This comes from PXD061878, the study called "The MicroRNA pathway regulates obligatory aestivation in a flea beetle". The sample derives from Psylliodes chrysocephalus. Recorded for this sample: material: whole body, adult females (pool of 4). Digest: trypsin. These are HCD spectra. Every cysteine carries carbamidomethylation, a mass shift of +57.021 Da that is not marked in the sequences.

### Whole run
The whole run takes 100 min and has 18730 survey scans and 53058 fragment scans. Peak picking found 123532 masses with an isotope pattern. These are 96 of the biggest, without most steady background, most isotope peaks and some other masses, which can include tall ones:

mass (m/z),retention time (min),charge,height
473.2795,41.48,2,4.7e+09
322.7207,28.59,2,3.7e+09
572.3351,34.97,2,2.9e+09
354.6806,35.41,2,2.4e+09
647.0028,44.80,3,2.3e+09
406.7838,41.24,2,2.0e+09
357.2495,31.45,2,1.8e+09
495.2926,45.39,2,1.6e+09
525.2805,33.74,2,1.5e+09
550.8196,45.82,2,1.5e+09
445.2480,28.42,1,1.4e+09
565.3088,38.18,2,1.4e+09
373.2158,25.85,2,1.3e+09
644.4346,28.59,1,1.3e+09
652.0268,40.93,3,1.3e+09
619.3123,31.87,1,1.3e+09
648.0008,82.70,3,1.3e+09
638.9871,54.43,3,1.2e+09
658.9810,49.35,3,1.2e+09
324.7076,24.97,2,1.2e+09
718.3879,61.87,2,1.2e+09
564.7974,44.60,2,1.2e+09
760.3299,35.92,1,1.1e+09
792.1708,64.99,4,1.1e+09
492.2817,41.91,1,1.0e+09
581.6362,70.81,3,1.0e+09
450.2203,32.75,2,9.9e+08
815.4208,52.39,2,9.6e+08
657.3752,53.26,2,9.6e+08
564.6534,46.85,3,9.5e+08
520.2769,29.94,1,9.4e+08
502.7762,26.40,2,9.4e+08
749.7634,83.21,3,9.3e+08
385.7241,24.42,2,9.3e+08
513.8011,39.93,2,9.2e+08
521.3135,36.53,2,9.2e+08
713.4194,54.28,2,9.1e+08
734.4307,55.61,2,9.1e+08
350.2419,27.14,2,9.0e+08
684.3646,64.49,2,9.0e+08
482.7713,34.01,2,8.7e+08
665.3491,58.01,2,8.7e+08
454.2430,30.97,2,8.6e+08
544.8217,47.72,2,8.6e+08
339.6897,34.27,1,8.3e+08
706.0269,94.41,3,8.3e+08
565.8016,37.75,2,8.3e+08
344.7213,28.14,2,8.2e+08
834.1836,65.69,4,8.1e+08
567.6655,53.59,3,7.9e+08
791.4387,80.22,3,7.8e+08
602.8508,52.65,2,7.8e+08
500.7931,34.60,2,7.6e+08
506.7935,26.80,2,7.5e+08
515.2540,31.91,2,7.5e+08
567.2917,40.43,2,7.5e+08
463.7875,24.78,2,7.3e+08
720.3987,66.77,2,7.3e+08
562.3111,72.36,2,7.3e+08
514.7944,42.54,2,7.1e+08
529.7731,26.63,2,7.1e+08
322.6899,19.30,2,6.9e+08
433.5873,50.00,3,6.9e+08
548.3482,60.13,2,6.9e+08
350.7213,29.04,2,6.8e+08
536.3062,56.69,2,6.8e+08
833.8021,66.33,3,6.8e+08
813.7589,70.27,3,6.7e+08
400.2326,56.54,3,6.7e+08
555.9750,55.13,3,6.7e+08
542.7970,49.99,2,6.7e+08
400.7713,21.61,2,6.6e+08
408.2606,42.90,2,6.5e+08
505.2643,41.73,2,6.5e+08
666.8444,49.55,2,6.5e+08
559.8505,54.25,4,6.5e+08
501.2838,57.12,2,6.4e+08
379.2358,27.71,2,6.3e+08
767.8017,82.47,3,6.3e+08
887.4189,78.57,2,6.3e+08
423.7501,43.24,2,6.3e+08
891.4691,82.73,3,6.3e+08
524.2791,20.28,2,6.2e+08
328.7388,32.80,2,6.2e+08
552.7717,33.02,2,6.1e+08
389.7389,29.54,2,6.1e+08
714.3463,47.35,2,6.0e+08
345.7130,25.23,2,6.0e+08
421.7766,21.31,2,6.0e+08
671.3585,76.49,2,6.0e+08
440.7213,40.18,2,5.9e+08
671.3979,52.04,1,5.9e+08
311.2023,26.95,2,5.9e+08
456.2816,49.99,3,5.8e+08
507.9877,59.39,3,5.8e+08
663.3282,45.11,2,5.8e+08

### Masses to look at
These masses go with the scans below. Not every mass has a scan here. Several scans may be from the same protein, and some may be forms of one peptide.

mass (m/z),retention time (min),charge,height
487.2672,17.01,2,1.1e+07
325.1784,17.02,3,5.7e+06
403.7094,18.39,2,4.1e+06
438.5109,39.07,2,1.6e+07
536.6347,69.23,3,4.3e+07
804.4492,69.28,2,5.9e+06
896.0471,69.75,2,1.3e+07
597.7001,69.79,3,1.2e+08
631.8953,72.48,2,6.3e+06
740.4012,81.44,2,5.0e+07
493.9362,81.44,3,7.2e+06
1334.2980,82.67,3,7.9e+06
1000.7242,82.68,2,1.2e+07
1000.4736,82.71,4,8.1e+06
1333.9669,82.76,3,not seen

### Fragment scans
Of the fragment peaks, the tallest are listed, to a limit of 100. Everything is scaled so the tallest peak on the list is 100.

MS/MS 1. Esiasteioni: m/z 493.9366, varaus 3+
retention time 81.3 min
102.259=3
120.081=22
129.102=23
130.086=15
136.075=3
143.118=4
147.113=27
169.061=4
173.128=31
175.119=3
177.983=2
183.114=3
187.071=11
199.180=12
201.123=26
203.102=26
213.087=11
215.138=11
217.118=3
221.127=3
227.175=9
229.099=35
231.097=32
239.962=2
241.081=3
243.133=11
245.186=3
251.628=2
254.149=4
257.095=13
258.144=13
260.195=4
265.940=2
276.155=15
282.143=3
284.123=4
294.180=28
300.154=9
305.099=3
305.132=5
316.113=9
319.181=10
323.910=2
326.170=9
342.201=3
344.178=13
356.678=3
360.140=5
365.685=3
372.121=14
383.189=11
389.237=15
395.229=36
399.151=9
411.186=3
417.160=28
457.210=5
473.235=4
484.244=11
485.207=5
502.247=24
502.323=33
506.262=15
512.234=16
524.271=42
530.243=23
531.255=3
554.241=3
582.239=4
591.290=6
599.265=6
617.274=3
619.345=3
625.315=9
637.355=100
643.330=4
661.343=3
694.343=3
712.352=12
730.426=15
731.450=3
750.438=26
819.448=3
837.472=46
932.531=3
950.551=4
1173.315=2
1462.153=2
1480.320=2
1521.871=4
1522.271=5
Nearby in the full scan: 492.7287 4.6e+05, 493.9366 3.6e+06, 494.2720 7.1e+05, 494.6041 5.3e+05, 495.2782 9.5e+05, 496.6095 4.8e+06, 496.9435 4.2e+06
Leading candidate: TEEGILSILETFK
Certainty: 99%
Labelled peaks: {"147.113": "y1 +K", "294.180": "y2 +F", "395.229": "y3 +T", "524.271": "y4 +E", "637.355": "y5 +L", "319.181": "y5^2", "750.438": "y6 +I", "837.472": "y7 +S", "950.551": "y8 +L", "231.097": "b2 +TE", "360.140": "b3 +E", "417.160": "b4 +G", "530.243": "b5 +I", "643.330": "b6 +L", "129.102": "y1-18", "130.086": "y1-17", "506.262": "y4-18", "619.345": "y5-18", "213.087": "b2-18", "399.151": "b4-18", "512.234": "b5-18", "625.315": "b6-18", "712.352": "b7-18", "203.102": "a2", "502.247": "a5", "169.061": "internal-EG-18", "173.128": "internal-LS-28", "183.114": "internal-LS-18", "187.071": "internal-EG", "199.180": "internal-IL-28", "201.123": "internal-LS", "215.138": "internal-LE-28", "227.175": "internal-IL", "243.133": "internal-LE", "282.143": "internal-EGI-18", "300.154": "internal-EGI", "316.113": "internal-EEG", "326.170": "internal-LET-18", "344.178": "internal-LET", "120.081": "immonium F"}

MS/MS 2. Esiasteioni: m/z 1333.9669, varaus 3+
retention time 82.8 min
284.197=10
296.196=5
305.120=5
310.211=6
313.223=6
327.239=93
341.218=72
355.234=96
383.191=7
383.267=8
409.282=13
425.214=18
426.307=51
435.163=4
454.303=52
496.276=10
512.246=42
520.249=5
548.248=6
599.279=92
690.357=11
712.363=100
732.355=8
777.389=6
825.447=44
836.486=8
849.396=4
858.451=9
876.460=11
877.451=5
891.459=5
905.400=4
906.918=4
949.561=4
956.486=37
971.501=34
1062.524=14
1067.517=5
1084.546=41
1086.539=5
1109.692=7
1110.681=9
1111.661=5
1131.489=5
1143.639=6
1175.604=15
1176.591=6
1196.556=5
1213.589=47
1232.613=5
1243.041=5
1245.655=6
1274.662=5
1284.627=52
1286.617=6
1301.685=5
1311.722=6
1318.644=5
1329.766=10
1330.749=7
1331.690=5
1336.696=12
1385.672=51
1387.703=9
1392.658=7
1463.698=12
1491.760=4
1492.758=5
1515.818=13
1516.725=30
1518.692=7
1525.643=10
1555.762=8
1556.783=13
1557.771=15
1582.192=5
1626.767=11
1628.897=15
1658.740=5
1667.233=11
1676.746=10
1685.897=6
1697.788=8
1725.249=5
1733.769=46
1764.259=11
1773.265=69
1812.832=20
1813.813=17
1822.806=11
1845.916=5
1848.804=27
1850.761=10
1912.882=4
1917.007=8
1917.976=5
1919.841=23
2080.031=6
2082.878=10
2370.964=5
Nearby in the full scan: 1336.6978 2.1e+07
Leading candidate: ALGIVPDGIIGHSVGELGCAYADGCMTAEQMILSSYSR as its M+1 isotope
Certainty: 99%
Labelled peaks: {"425.214": "y3 +YSR", "512.246": "y4 +S", "599.279": "y5 +S", "712.363": "y6 +L", "825.447": "y7 +I", "956.486": "y8 +M", "1084.546": "y9 +Q", "1213.589": "y10 +E", "1284.627": "y11 +A", "1385.672": "y12 +T", "1516.725": "y13 +M", "1676.746": "y14 +C", "1733.769": "y15 +G", "1848.804": "y16 +D", "1919.841": "y17 +A", "2082.878": "y18 +Y", "2370.964": "y21 +GCA", "1525.643": "y28^2", "1582.192": "y29^2 +I", "1667.233": "y31^2 +GI", "1822.806": "y34^2 +VPD", "355.234": "b4", "454.303": "b5 +V", "836.486": "b9", "949.561": "b10 +I", "1143.639": "b12 +GH", "1329.766": "b14 +SV", "1515.818": "b16 +GE", "1628.897": "b17 +L", "1917.007": "b20 +GCA", "2080.031": "b21 +Y", "1912.882": "b37^2", "1067.517": "y9-17", "1196.556": "y10-17", "1658.740": "y14-18", "1813.813": "y34-18^2", "327.239": "a4", "426.307": "a5", "284.197": "internal-LGI", "310.211": "internal-IVP", "341.218": "internal-GIIG", "383.191": "internal-PDGI", "383.267": "internal-LGIV", "496.276": "internal-PDGII"}

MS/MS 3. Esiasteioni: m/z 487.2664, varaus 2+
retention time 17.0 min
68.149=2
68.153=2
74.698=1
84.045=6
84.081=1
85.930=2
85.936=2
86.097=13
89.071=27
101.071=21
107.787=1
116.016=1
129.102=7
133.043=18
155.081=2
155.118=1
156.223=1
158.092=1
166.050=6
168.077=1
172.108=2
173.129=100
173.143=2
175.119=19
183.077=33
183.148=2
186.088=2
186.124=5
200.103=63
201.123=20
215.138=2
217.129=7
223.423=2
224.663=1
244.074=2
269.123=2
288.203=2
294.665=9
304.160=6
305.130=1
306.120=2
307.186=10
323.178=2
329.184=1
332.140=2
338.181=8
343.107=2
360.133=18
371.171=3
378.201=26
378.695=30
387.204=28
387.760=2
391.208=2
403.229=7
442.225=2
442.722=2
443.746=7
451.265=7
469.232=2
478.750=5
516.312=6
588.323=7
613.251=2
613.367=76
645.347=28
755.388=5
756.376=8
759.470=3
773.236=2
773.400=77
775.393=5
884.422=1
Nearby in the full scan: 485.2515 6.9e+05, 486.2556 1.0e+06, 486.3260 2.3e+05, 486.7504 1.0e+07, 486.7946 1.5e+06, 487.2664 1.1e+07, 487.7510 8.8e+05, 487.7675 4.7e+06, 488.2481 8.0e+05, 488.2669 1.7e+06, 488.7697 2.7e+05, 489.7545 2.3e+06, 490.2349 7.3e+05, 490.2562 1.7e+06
Leading candidate: SIQGHLYR
Certainty: 99%
Labelled peaks: {"175.119": "y1 +R", "338.181": "y2 +Y", "451.265": "y3 +L", "588.323": "y4 +H", "294.665": "y4^2", "645.347": "y5 +G", "323.178": "y5^2", "773.400": "y6 +Q", "387.204": "y6^2", "443.746": "y7^2 +I", "201.123": "b2 +SI", "329.184": "b3 +Q", "158.092": "y1-17", "756.376": "y6-17", "378.695": "y6-17^2", "391.208": "b7-18^2", "173.129": "a2", "478.750": "prec-17^2", "186.088": "internal-QG", "84.045": "immonium Q-17", "86.097": "immonium L/I", "101.071": "immonium Q"}

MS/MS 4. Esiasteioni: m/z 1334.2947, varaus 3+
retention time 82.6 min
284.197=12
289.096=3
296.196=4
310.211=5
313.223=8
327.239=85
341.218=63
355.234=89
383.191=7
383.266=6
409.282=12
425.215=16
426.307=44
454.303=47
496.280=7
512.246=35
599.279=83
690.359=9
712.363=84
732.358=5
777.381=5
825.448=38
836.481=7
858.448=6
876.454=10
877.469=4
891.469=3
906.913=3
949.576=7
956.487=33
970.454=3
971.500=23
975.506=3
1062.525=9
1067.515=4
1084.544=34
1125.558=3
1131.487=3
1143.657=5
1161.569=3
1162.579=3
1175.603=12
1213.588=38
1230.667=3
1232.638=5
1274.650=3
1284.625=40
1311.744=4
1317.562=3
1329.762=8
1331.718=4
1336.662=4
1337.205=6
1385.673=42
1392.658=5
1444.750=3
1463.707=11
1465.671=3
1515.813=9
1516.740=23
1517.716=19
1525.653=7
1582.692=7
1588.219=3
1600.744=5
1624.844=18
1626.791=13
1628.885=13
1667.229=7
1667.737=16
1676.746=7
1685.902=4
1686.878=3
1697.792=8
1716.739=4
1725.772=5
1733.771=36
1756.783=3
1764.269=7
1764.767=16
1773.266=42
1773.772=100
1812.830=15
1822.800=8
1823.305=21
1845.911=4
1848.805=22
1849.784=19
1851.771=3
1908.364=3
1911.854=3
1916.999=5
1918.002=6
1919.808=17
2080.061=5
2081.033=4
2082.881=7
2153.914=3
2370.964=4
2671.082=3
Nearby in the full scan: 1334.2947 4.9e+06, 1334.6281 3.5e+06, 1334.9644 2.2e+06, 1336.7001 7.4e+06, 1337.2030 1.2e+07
Leading candidate: ALGIVPDGIIGHSVGELGCAYADGCMTAEQMILSSYSR as its M+2 isotope
Certainty: 99%
Labelled peaks: {"425.215": "y3 +YSR", "512.246": "y4 +S", "599.279": "y5 +S", "712.363": "y6 +L", "825.448": "y7 +I", "956.487": "y8 +M", "1084.544": "y9 +Q", "1213.588": "y10 +E", "1284.625": "y11 +A", "1385.673": "y12 +T", "1516.740": "y13 +M", "1676.746": "y14 +C", "1733.771": "y15 +G", "1848.805": "y16 +D", "1919.808": "y17 +A", "2082.881": "y18 +Y", "2153.914": "y19 +A", "2370.964": "y21 +GC", "1525.653": "y28^2", "1667.229": "y31^2 +GII", "1773.266": "y33^2 +PD", "1822.800": "y34^2 +V", "355.234": "b4", "454.303": "b5 +V", "836.481": "b9", "949.576": "b10 +I", "1143.657": "b12 +GH", "1230.667": "b13 +S", "1329.762": "b14 +V", "1515.813": "b16 +GE", "1628.885": "b17 +L", "1685.902": "b18 +G", "1916.999": "b20 +CA", "2080.061": "b21 +Y", "1067.515": "y9-17", "1716.739": "y15-17", "1764.269": "y33-18^2", "1764.767": "y33-17^2", "1311.744": "b14-18", "327.239": "a4", "426.307": "a5", "284.197": "internal-LGI", "289.096": "internal-GCA", "310.211": "internal-IVP", "341.218": "internal-GIIG", "383.191": "internal-PDGI", "383.266": "internal-LGIV", "496.280": "internal-PDGII", "1667.737": "y31^2 M+1", "1773.772": "y33^2 M+1", "1823.305": "y34^2 M+1", "1918.002": "b20 M+1"}

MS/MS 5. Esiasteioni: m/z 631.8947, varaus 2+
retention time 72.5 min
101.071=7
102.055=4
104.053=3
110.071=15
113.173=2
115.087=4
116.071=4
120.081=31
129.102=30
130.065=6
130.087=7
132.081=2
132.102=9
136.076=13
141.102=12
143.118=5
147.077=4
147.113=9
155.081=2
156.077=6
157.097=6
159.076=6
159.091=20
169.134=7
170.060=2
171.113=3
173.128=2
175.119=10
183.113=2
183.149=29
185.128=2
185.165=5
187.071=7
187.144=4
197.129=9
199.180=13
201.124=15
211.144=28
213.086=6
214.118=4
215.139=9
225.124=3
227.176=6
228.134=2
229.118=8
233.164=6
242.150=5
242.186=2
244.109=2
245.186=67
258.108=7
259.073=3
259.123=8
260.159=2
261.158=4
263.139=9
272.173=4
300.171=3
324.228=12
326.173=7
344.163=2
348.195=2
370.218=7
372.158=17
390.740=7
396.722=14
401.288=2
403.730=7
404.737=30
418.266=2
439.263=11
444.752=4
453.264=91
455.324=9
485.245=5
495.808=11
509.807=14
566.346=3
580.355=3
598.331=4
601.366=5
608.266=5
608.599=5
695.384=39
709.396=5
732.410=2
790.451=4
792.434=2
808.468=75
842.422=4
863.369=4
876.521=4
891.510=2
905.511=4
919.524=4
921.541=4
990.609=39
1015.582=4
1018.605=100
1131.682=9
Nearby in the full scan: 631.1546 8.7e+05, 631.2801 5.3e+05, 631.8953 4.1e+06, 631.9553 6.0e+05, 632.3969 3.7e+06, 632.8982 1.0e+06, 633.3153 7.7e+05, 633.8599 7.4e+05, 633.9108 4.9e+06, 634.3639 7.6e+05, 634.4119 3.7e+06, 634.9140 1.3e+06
Leading candidate: VNRPIDLPILL
Certainty: 99%
Labelled peaks: {"132.102": "y1 +L", "245.186": "y2 +L", "455.324": "y4 +PI", "214.118": "b2 +VN", "370.218": "b3 +R", "580.355": "b5 +PI", "695.384": "b6 +D", "348.195": "b6^2", "808.468": "b7 +L", "404.737": "b7^2", "905.511": "b8 +P", "453.264": "b8^2", "1018.605": "b9 +I", "509.807": "b9^2", "1131.682": "b10 +L", "566.346": "b10^2", "227.176": "y2-18", "790.451": "b7-18", "444.752": "b8-17^2", "990.609": "a9", "183.149": "internal-PI-28", "201.124": "internal-ID-28", "211.144": "internal-PI", "229.118": "internal-ID", "324.228": "internal-LPI", "326.173": "internal-PID"}

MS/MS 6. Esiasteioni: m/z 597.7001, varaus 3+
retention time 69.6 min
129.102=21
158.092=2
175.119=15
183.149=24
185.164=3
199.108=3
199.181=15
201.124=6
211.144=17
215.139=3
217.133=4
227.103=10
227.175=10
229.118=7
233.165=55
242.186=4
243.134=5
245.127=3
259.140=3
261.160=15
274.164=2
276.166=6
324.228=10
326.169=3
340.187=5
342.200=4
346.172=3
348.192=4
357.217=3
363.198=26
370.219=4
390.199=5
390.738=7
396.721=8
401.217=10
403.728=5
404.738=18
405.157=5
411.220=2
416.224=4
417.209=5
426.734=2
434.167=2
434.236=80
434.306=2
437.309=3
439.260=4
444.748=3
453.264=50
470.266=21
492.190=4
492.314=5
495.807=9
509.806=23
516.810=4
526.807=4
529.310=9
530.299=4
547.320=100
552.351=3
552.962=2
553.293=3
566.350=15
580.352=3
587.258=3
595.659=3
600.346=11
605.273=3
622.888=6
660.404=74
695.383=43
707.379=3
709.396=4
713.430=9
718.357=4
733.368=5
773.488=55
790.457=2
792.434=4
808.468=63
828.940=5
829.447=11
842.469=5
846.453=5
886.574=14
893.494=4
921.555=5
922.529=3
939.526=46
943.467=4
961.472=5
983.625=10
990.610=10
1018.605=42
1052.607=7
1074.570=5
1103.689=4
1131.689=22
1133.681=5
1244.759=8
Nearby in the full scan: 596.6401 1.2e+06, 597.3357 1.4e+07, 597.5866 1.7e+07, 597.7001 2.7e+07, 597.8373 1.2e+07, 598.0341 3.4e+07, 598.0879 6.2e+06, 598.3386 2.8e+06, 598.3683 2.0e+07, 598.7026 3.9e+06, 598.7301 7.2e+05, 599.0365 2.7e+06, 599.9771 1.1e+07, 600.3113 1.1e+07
Against scan 5, this peptide measures about 528.30 Da heavier. Recurring here: scan 5's b6^2, b7, b7^2, b8^2, b9, b9^2, b10 and b10^2. Moved by the same mass: that scan's y1 to 660.404 (y6 here), y2 to 773.488 (y7 here), y4 to 983.625 (y9 here).
Leading candidate: VNRPIDLPILLIASTR
Certainty: 99%
Labelled peaks: {"175.119": "y1 +R", "276.166": "y2 +T", "363.198": "y3 +S", "434.236": "y4 +A", "547.320": "y5 +I", "274.164": "y5^2", "660.404": "y6 +L", "773.488": "y7 +L", "886.574": "y8 +I", "983.625": "y9 +P", "492.314": "y9^2", "370.219": "b3 +VNR", "580.352": "b5 +PI", "695.383": "b6 +D", "348.192": "b6^2", "808.468": "b7 +L", "404.738": "b7^2", "453.264": "b8^2 +P", "1018.605": "b9 +I", "509.806": "b9^2", "1131.689": "b10 +L", "566.350": "b10^2", "622.888": "b11^2 +L", "158.092": "y1-17", "259.140": "y2-17", "346.172": "y3-17", "416.224": "y4-18", "417.209": "y4-17", "529.310": "y5-18", "530.299": "y5-17", "790.457": "b7-18", "444.748": "b8-17^2", "990.610": "a9", "1103.689": "a10", "183.149": "internal-PI-28", "199.181": "internal-IL-28", "201.124": "internal-ID-28", "211.144": "internal-PI", "227.175": "internal-IL", "229.118": "internal-ID", "324.228": "internal-LPI", "326.169": "internal-PID", "342.200": "internal-IDL", "437.309": "internal-LPIL"}

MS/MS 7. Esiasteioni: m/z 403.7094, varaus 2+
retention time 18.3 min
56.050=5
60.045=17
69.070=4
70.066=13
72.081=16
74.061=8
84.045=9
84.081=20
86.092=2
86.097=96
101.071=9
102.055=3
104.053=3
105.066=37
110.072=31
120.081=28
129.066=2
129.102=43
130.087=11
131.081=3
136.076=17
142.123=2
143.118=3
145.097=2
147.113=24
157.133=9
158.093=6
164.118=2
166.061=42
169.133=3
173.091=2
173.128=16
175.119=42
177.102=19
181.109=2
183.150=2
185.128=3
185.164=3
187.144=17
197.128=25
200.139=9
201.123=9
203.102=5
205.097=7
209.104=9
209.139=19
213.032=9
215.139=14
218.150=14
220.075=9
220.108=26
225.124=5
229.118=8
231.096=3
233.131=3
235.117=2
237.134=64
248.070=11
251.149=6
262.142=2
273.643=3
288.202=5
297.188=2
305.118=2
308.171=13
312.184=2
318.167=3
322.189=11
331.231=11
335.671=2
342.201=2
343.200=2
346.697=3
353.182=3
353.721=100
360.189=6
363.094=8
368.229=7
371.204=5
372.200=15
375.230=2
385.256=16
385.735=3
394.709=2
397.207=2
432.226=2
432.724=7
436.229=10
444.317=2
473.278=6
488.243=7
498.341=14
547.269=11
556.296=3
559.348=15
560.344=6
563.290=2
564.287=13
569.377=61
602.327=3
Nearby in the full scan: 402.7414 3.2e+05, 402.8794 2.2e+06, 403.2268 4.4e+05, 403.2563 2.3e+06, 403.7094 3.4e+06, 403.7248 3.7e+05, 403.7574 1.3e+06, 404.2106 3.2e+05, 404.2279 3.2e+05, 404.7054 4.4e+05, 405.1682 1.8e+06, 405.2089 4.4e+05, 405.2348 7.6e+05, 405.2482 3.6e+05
Leading candidate: SCDILAK
Certainty: 99%
Labelled peaks: {"147.113": "y1 +K", "218.150": "y2 +A", "331.231": "y3 +L", "444.317": "y4 +I", "559.348": "y5 +D", "360.189": "y6^2 +C", "248.070": "b2 +SC", "363.094": "b3 +D", "129.102": "y1-18", "130.087": "y1-17", "200.139": "y2-18", "201.123": "y2-17", "60.045": "a1", "220.075": "a2", "394.709": "prec-18^2", "84.081": "immonium K-17", "86.097": "immonium L/I"}
Probably mixed in: VHAIPLR/2 at m/z 403.26, with y1 175.119, b2 237.134, y2 288.202, b3 308.171, y3 385.256, y4 498.341, y5 569.377

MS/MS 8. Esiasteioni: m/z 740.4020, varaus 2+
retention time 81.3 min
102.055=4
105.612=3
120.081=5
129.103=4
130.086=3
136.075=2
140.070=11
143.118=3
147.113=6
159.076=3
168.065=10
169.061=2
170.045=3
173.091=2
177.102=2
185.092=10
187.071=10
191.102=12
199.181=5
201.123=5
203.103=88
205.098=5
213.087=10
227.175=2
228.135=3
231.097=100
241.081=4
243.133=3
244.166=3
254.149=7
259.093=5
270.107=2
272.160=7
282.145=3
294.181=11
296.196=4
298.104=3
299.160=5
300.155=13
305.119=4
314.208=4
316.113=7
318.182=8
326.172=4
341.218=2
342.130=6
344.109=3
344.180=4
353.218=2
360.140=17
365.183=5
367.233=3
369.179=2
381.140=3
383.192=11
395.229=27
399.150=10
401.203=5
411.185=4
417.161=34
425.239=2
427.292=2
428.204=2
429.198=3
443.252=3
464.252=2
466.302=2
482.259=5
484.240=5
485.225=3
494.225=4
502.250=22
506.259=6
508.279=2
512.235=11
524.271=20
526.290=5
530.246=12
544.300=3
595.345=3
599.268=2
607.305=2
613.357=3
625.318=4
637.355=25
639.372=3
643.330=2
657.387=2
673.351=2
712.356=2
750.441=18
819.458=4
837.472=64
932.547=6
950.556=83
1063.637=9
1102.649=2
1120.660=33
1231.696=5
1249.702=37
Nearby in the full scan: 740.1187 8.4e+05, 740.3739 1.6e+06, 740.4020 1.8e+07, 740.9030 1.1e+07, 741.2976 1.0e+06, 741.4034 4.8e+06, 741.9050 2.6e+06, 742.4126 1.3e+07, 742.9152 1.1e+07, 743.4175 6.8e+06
Same neutral mass as scan 1, in a different charge state and at about the same time. Shared peaks include scan 1's y1, y2, y3, y4, y5, y6, y7 and y8.
Leading candidate: TEEGILSILETFK
Certainty: 99%
Labelled peaks: {"147.113": "y1 +K", "294.181": "y2 +F", "395.229": "y3 +T", "524.271": "y4 +E", "637.355": "y5 +L", "750.441": "y6 +I", "837.472": "y7 +S", "950.556": "y8 +L", "1063.637": "y9 +I", "1120.660": "y10 +G", "1249.702": "y11 +E", "231.097": "b2 +TE", "360.140": "b3 +E", "417.161": "b4 +G", "530.246": "b5 +I", "643.330": "b6 +L", "129.103": "y1-18", "130.086": "y1-17", "506.259": "y4-18", "819.458": "y7-18", "932.547": "y8-18", "1102.649": "y10-18", "1231.696": "y11-18", "213.087": "b2-18", "342.130": "b3-18", "399.150": "b4-18", "512.235": "b5-18", "625.318": "b6-18", "712.356": "b7-18", "203.103": "a2", "502.250": "a5", "159.076": "internal-EG-28", "169.061": "internal-EG-18", "187.071": "internal-EG", "199.181": "internal-IL-28", "201.123": "internal-LS", "227.175": "internal-IL", "241.081": "internal-EE-18", "243.133": "internal-LE", "259.093": "internal-EE", "282.145": "internal-EGI-18", "296.196": "internal-ILS-18", "298.104": "internal-EEG-18", "300.155": "internal-EGI", "314.208": "internal-ILS", "316.113": "internal-EEG", "326.172": "internal-LET-18", "344.180": "internal-LET", "427.292": "internal-ILSI", "429.198": "internal-EEGI", "443.252": "internal-SILE", "102.055": "immonium E", "120.081": "immonium F"}

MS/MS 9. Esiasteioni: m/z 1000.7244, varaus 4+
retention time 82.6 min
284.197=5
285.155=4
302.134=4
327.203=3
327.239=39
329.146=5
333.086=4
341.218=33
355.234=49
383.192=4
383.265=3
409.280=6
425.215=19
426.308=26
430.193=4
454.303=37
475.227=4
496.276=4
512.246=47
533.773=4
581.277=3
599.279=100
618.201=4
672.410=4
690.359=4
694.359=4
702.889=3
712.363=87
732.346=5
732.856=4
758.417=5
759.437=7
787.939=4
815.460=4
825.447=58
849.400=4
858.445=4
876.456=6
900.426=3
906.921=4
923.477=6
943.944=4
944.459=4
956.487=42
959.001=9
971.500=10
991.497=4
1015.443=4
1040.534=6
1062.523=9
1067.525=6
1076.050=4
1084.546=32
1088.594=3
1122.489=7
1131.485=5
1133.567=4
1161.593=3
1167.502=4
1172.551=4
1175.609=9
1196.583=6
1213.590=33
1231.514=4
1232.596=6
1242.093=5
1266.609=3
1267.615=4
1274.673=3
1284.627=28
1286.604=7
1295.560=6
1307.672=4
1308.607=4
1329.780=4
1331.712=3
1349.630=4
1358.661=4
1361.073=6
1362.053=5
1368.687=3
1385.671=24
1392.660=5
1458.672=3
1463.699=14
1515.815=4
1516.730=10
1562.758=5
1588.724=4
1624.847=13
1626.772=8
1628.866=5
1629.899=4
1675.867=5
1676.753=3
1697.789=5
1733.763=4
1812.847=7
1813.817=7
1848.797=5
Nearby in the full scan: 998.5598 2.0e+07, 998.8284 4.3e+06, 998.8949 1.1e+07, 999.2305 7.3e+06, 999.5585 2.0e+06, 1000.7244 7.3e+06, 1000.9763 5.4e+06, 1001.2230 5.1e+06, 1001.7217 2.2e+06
Leading candidate: ALGIVPDGIIGHSVGELGCAYADGCMTAEQMILSSYSR as its M+1 isotope
Certainty: 99%
Labelled peaks: {"425.215": "y3 +YSR", "512.246": "y4 +S", "599.279": "y5 +S", "712.363": "y6 +L", "825.447": "y7 +I", "956.487": "y8 +M", "1084.546": "y9 +Q", "1213.590": "y10 +E", "1284.627": "y11 +A", "1385.671": "y12 +T", "1676.753": "y14 +CM", "1733.763": "y15 +G", "1848.797": "y16 +D", "355.234": "b4", "454.303": "b5 +V", "1515.815": "b16", "758.417": "b16^2", "923.477": "b19^2 +LGC", "959.001": "b20^2 +A", "1040.534": "b21^2 +Y", "1076.050": "b22^2 +A", "1133.567": "b23^2 +D", "1242.093": "b25^2 +GC", "694.359": "y6-18", "1067.525": "y9-17", "533.773": "y9-18^2", "1266.609": "y11-18", "1813.817": "y34-18^2", "327.239": "a4", "426.308": "a5", "284.197": "internal-LGI", "302.134": "internal-TAE", "329.146": "internal-AEQ", "333.086": "internal-DGC", "341.218": "internal-GIIG", "383.192": "internal-PDGI", "383.265": "internal-LGIV", "430.193": "internal-TAEQ", "496.276": "internal-PDGII", "1267.615": "y11-18 M+1"}

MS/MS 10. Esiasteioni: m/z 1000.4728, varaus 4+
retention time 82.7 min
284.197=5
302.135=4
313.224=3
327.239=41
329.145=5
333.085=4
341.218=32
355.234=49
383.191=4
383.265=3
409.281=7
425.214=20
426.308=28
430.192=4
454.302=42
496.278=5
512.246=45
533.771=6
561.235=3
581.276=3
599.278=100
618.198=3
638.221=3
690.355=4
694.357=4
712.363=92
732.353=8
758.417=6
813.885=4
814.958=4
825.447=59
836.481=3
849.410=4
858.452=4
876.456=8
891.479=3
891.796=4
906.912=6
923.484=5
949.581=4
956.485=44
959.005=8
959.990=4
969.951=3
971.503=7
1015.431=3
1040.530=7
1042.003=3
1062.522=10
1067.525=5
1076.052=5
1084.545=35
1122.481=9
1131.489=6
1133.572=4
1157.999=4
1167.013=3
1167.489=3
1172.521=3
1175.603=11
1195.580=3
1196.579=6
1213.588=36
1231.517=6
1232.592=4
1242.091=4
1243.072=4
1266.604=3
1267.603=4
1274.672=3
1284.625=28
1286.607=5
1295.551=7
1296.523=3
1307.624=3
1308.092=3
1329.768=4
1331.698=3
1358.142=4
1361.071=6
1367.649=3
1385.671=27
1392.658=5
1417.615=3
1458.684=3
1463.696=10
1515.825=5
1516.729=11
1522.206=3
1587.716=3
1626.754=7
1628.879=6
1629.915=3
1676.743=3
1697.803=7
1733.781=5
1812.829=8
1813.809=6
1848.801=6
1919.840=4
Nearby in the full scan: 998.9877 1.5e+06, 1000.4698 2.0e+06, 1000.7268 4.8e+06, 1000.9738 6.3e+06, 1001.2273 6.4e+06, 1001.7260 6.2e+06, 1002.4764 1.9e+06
Leading candidate: ALGIVPDGIIGHSVGELGCAYADGCMTAEQMILSSYSR
Certainty: 99%
Labelled peaks: {"425.214": "y3 +YSR", "512.246": "y4 +S", "599.278": "y5 +S", "712.363": "y6 +L", "825.447": "y7 +I", "956.485": "y8 +M", "1084.545": "y9 +Q", "1213.588": "y10 +E", "1284.625": "y11 +A", "1385.671": "y12 +T", "1516.729": "y13 +M", "1676.743": "y14 +C", "1733.781": "y15 +G", "1848.801": "y16 +D", "1919.840": "y17 +A", "355.234": "b4", "454.302": "b5 +V", "836.481": "b9", "949.581": "b10 +I", "1329.768": "b14", "1515.825": "b16 +GE", "758.417": "b16^2", "1628.879": "b17 +L", "814.958": "b17^2", "923.484": "b19^2 +GC", "959.005": "b20^2 +A", "1040.530": "b21^2 +Y", "1076.052": "b22^2 +A", "1133.572": "b23^2 +D", "1242.091": "b25^2 +GC", "1307.624": "b26^2 +M", "1358.142": "b27^2 +T", "1522.206": "b30^2 +AEQ", "1587.716": "b31^2 +M", "581.276": "y5-18", "694.357": "y6-18", "1067.525": "y9-17", "533.771": "y9-18^2", "1195.580": "y10-18", "1196.579": "y10-17", "1266.604": "y11-18", "1267.603": "y11-17", "1367.649": "y12-18", "1813.809": "y34-18^2", "327.239": "a4", "426.308": "a5", "284.197": "internal-LGI", "302.135": "internal-TAE", "329.145": "internal-AEQ", "333.085": "internal-DGC", "341.218": "internal-GIIG", "383.191": "internal-PDGI", "383.265": "internal-LGIV", "430.192": "internal-TAEQ", "496.278": "internal-PDGII"}

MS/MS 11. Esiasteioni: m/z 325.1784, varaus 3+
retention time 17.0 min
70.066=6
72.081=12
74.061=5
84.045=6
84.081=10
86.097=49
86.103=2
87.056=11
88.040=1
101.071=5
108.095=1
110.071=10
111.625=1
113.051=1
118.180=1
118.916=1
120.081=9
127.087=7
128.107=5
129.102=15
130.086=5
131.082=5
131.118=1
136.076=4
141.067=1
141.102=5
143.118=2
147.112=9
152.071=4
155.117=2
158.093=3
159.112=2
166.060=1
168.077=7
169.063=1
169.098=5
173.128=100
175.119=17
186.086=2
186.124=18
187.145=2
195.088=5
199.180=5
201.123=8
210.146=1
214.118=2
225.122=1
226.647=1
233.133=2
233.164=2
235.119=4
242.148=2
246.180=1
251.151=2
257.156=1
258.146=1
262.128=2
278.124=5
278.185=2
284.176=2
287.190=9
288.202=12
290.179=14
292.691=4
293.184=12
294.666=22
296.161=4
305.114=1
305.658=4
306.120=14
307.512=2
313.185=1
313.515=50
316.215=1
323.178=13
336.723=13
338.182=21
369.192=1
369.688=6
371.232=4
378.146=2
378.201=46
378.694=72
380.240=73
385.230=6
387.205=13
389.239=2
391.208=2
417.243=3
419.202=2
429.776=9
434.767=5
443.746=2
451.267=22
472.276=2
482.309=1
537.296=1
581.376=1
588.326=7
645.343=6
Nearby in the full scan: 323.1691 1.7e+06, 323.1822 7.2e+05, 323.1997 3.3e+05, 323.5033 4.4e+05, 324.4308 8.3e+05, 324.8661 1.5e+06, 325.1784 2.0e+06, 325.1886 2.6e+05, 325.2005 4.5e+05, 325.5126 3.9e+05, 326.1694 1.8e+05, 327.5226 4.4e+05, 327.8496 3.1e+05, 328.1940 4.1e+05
Same neutral mass as scan 3, in a different charge state and at about the same time. The peaks in common include that scan's y2, y3, y4, y4^2, y5, y5^2, y6^2 and y7^2.
Leading candidate: SIQGHLYR
Certainty: 99%
Labelled peaks: {"175.119": "y1 +R", "338.182": "y2 +Y", "451.267": "y3 +L", "588.326": "y4 +H", "294.666": "y4^2", "645.343": "y5 +G", "323.178": "y5^2", "387.205": "y6^2 +Q", "443.746": "y7^2 +I", "201.123": "b2 +SI", "158.093": "y1-17", "378.694": "y6-17^2", "391.208": "b7-18^2", "173.128": "a2", "186.086": "internal-QG", "195.088": "internal-GH", "242.148": "internal-IQ", "251.151": "internal-HL", "84.045": "immonium Q-17", "86.097": "immonium L/I", "101.071": "immonium Q", "110.071": "immonium H", "136.076": "immonium Y"}

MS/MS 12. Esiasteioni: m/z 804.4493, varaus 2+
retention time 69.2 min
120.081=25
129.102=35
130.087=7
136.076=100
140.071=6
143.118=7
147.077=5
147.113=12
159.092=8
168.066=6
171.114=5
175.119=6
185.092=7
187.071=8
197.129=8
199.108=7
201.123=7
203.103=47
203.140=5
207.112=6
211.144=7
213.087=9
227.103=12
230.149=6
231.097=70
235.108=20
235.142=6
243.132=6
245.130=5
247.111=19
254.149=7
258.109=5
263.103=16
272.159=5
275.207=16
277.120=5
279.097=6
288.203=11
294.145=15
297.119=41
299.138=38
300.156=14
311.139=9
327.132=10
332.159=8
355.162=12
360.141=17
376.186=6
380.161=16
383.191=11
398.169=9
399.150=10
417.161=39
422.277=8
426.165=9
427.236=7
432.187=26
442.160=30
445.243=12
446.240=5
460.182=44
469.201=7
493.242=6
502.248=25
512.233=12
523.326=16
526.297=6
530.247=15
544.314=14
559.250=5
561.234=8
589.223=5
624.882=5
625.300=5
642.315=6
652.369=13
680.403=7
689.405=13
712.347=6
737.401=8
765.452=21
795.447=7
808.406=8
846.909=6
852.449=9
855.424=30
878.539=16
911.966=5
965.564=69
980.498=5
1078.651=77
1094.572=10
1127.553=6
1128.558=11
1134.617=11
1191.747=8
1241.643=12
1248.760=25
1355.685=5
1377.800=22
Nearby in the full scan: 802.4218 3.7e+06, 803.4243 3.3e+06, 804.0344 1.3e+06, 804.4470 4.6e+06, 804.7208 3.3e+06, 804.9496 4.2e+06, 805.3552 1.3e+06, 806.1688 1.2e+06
Compared with scan 8, the neutral mass is about 128.09 Da heavier. The peaks in common include scan 8's b2, b3, b4, b5 and y1. Shifted by that mass: that scan's y2 to 422.277 (y3 here), y3 to 523.326 (y4 here), y4 to 652.369 (y5 here), y5 to 765.452 (y6 here), y6 to 878.539 (y7 here).
Leading candidate: TEEGILSILETFKK
Certainty: 99%
Labelled peaks: {"147.113": "y1 +K", "275.207": "y2 +K", "422.277": "y3 +F", "523.326": "y4 +T", "652.369": "y5 +E", "765.452": "y6 +L", "878.539": "y7 +I", "965.564": "y8 +S", "1078.651": "y9 +L", "1191.747": "y10 +I", "1248.760": "y11 +G", "624.882": "y11^2", "1377.800": "y12 +E", "689.405": "y12^2", "231.097": "b2 +TE", "360.141": "b3 +E", "417.161": "b4 +G", "530.247": "b5 +I", "129.102": "y1-18", "130.087": "y1-17", "680.403": "y12-18^2", "213.087": "b2-18", "399.150": "b4-18", "512.233": "b5-18", "712.347": "b7-18", "203.103": "a2", "502.248": "a5", "795.447": "prec-18^2", "300.156": "internal-EGI", "120.081": "immonium F"}

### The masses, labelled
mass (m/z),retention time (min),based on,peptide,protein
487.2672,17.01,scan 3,SIQGHLYR,Uncharacterized protein (A0A9P0GMS7)
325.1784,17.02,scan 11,SIQGHLYR,Uncharacterized protein (A0A9P0GMS7)
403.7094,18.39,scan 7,SCDILAK,Uncharacterized protein (A0A9P0GMS7)
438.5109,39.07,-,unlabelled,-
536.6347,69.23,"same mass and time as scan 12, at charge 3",TEEGILSILETFKK,Uncharacterized protein (A0A9P0GMS7)
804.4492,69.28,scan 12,TEEGILSILETFKK,Uncharacterized protein (A0A9P0GMS7)
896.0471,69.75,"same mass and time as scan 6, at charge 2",VNRPIDLPILLIASTR,Uncharacterized protein (A0A9P0GMS7)
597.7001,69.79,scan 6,VNRPIDLPILLIASTR,Uncharacterized protein (A0A9P0GMS7)
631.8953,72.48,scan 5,VNRPIDLPILL,Uncharacterized protein (A0A9P0GMS7)
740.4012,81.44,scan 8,TEEGILSILETFK,Uncharacterized protein (A0A9P0GMS7)
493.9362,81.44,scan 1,TEEGILSILETFK,Uncharacterized protein (A0A9P0GMS7)
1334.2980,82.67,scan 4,ALGIVPDGIIGHSVGELGCAYADGCMTAEQMILSSYSR as its M+2 isotope,Uncharacterized protein (A0A9P0GMS7)
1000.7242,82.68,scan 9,ALGIVPDGIIGHSVGELGCAYADGCMTAEQMILSSYSR as its M+1 isotope,Uncharacterized protein (A0A9P0GMS7)
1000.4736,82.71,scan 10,ALGIVPDGIIGHSVGELGCAYADGCMTAEQMILSSYSR,Uncharacterized protein (A0A9P0GMS7)
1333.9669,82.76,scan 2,ALGIVPDGIIGHSVGELGCAYADGCMTAEQMILSSYSR as its M+1 isotope,Uncharacterized protein (A0A9P0GMS7)

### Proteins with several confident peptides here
- Scans 1, 2, 3, 4, 5, 6, 7, 8, 9, 10, 11 and 12: 7 peptides of Uncharacterized protein (PSYICH_LOCUS14928, A0A9P0GMS7). These scans cover residues 409-438, 456-463, 518-524 and 564-601 of its 2132 residues.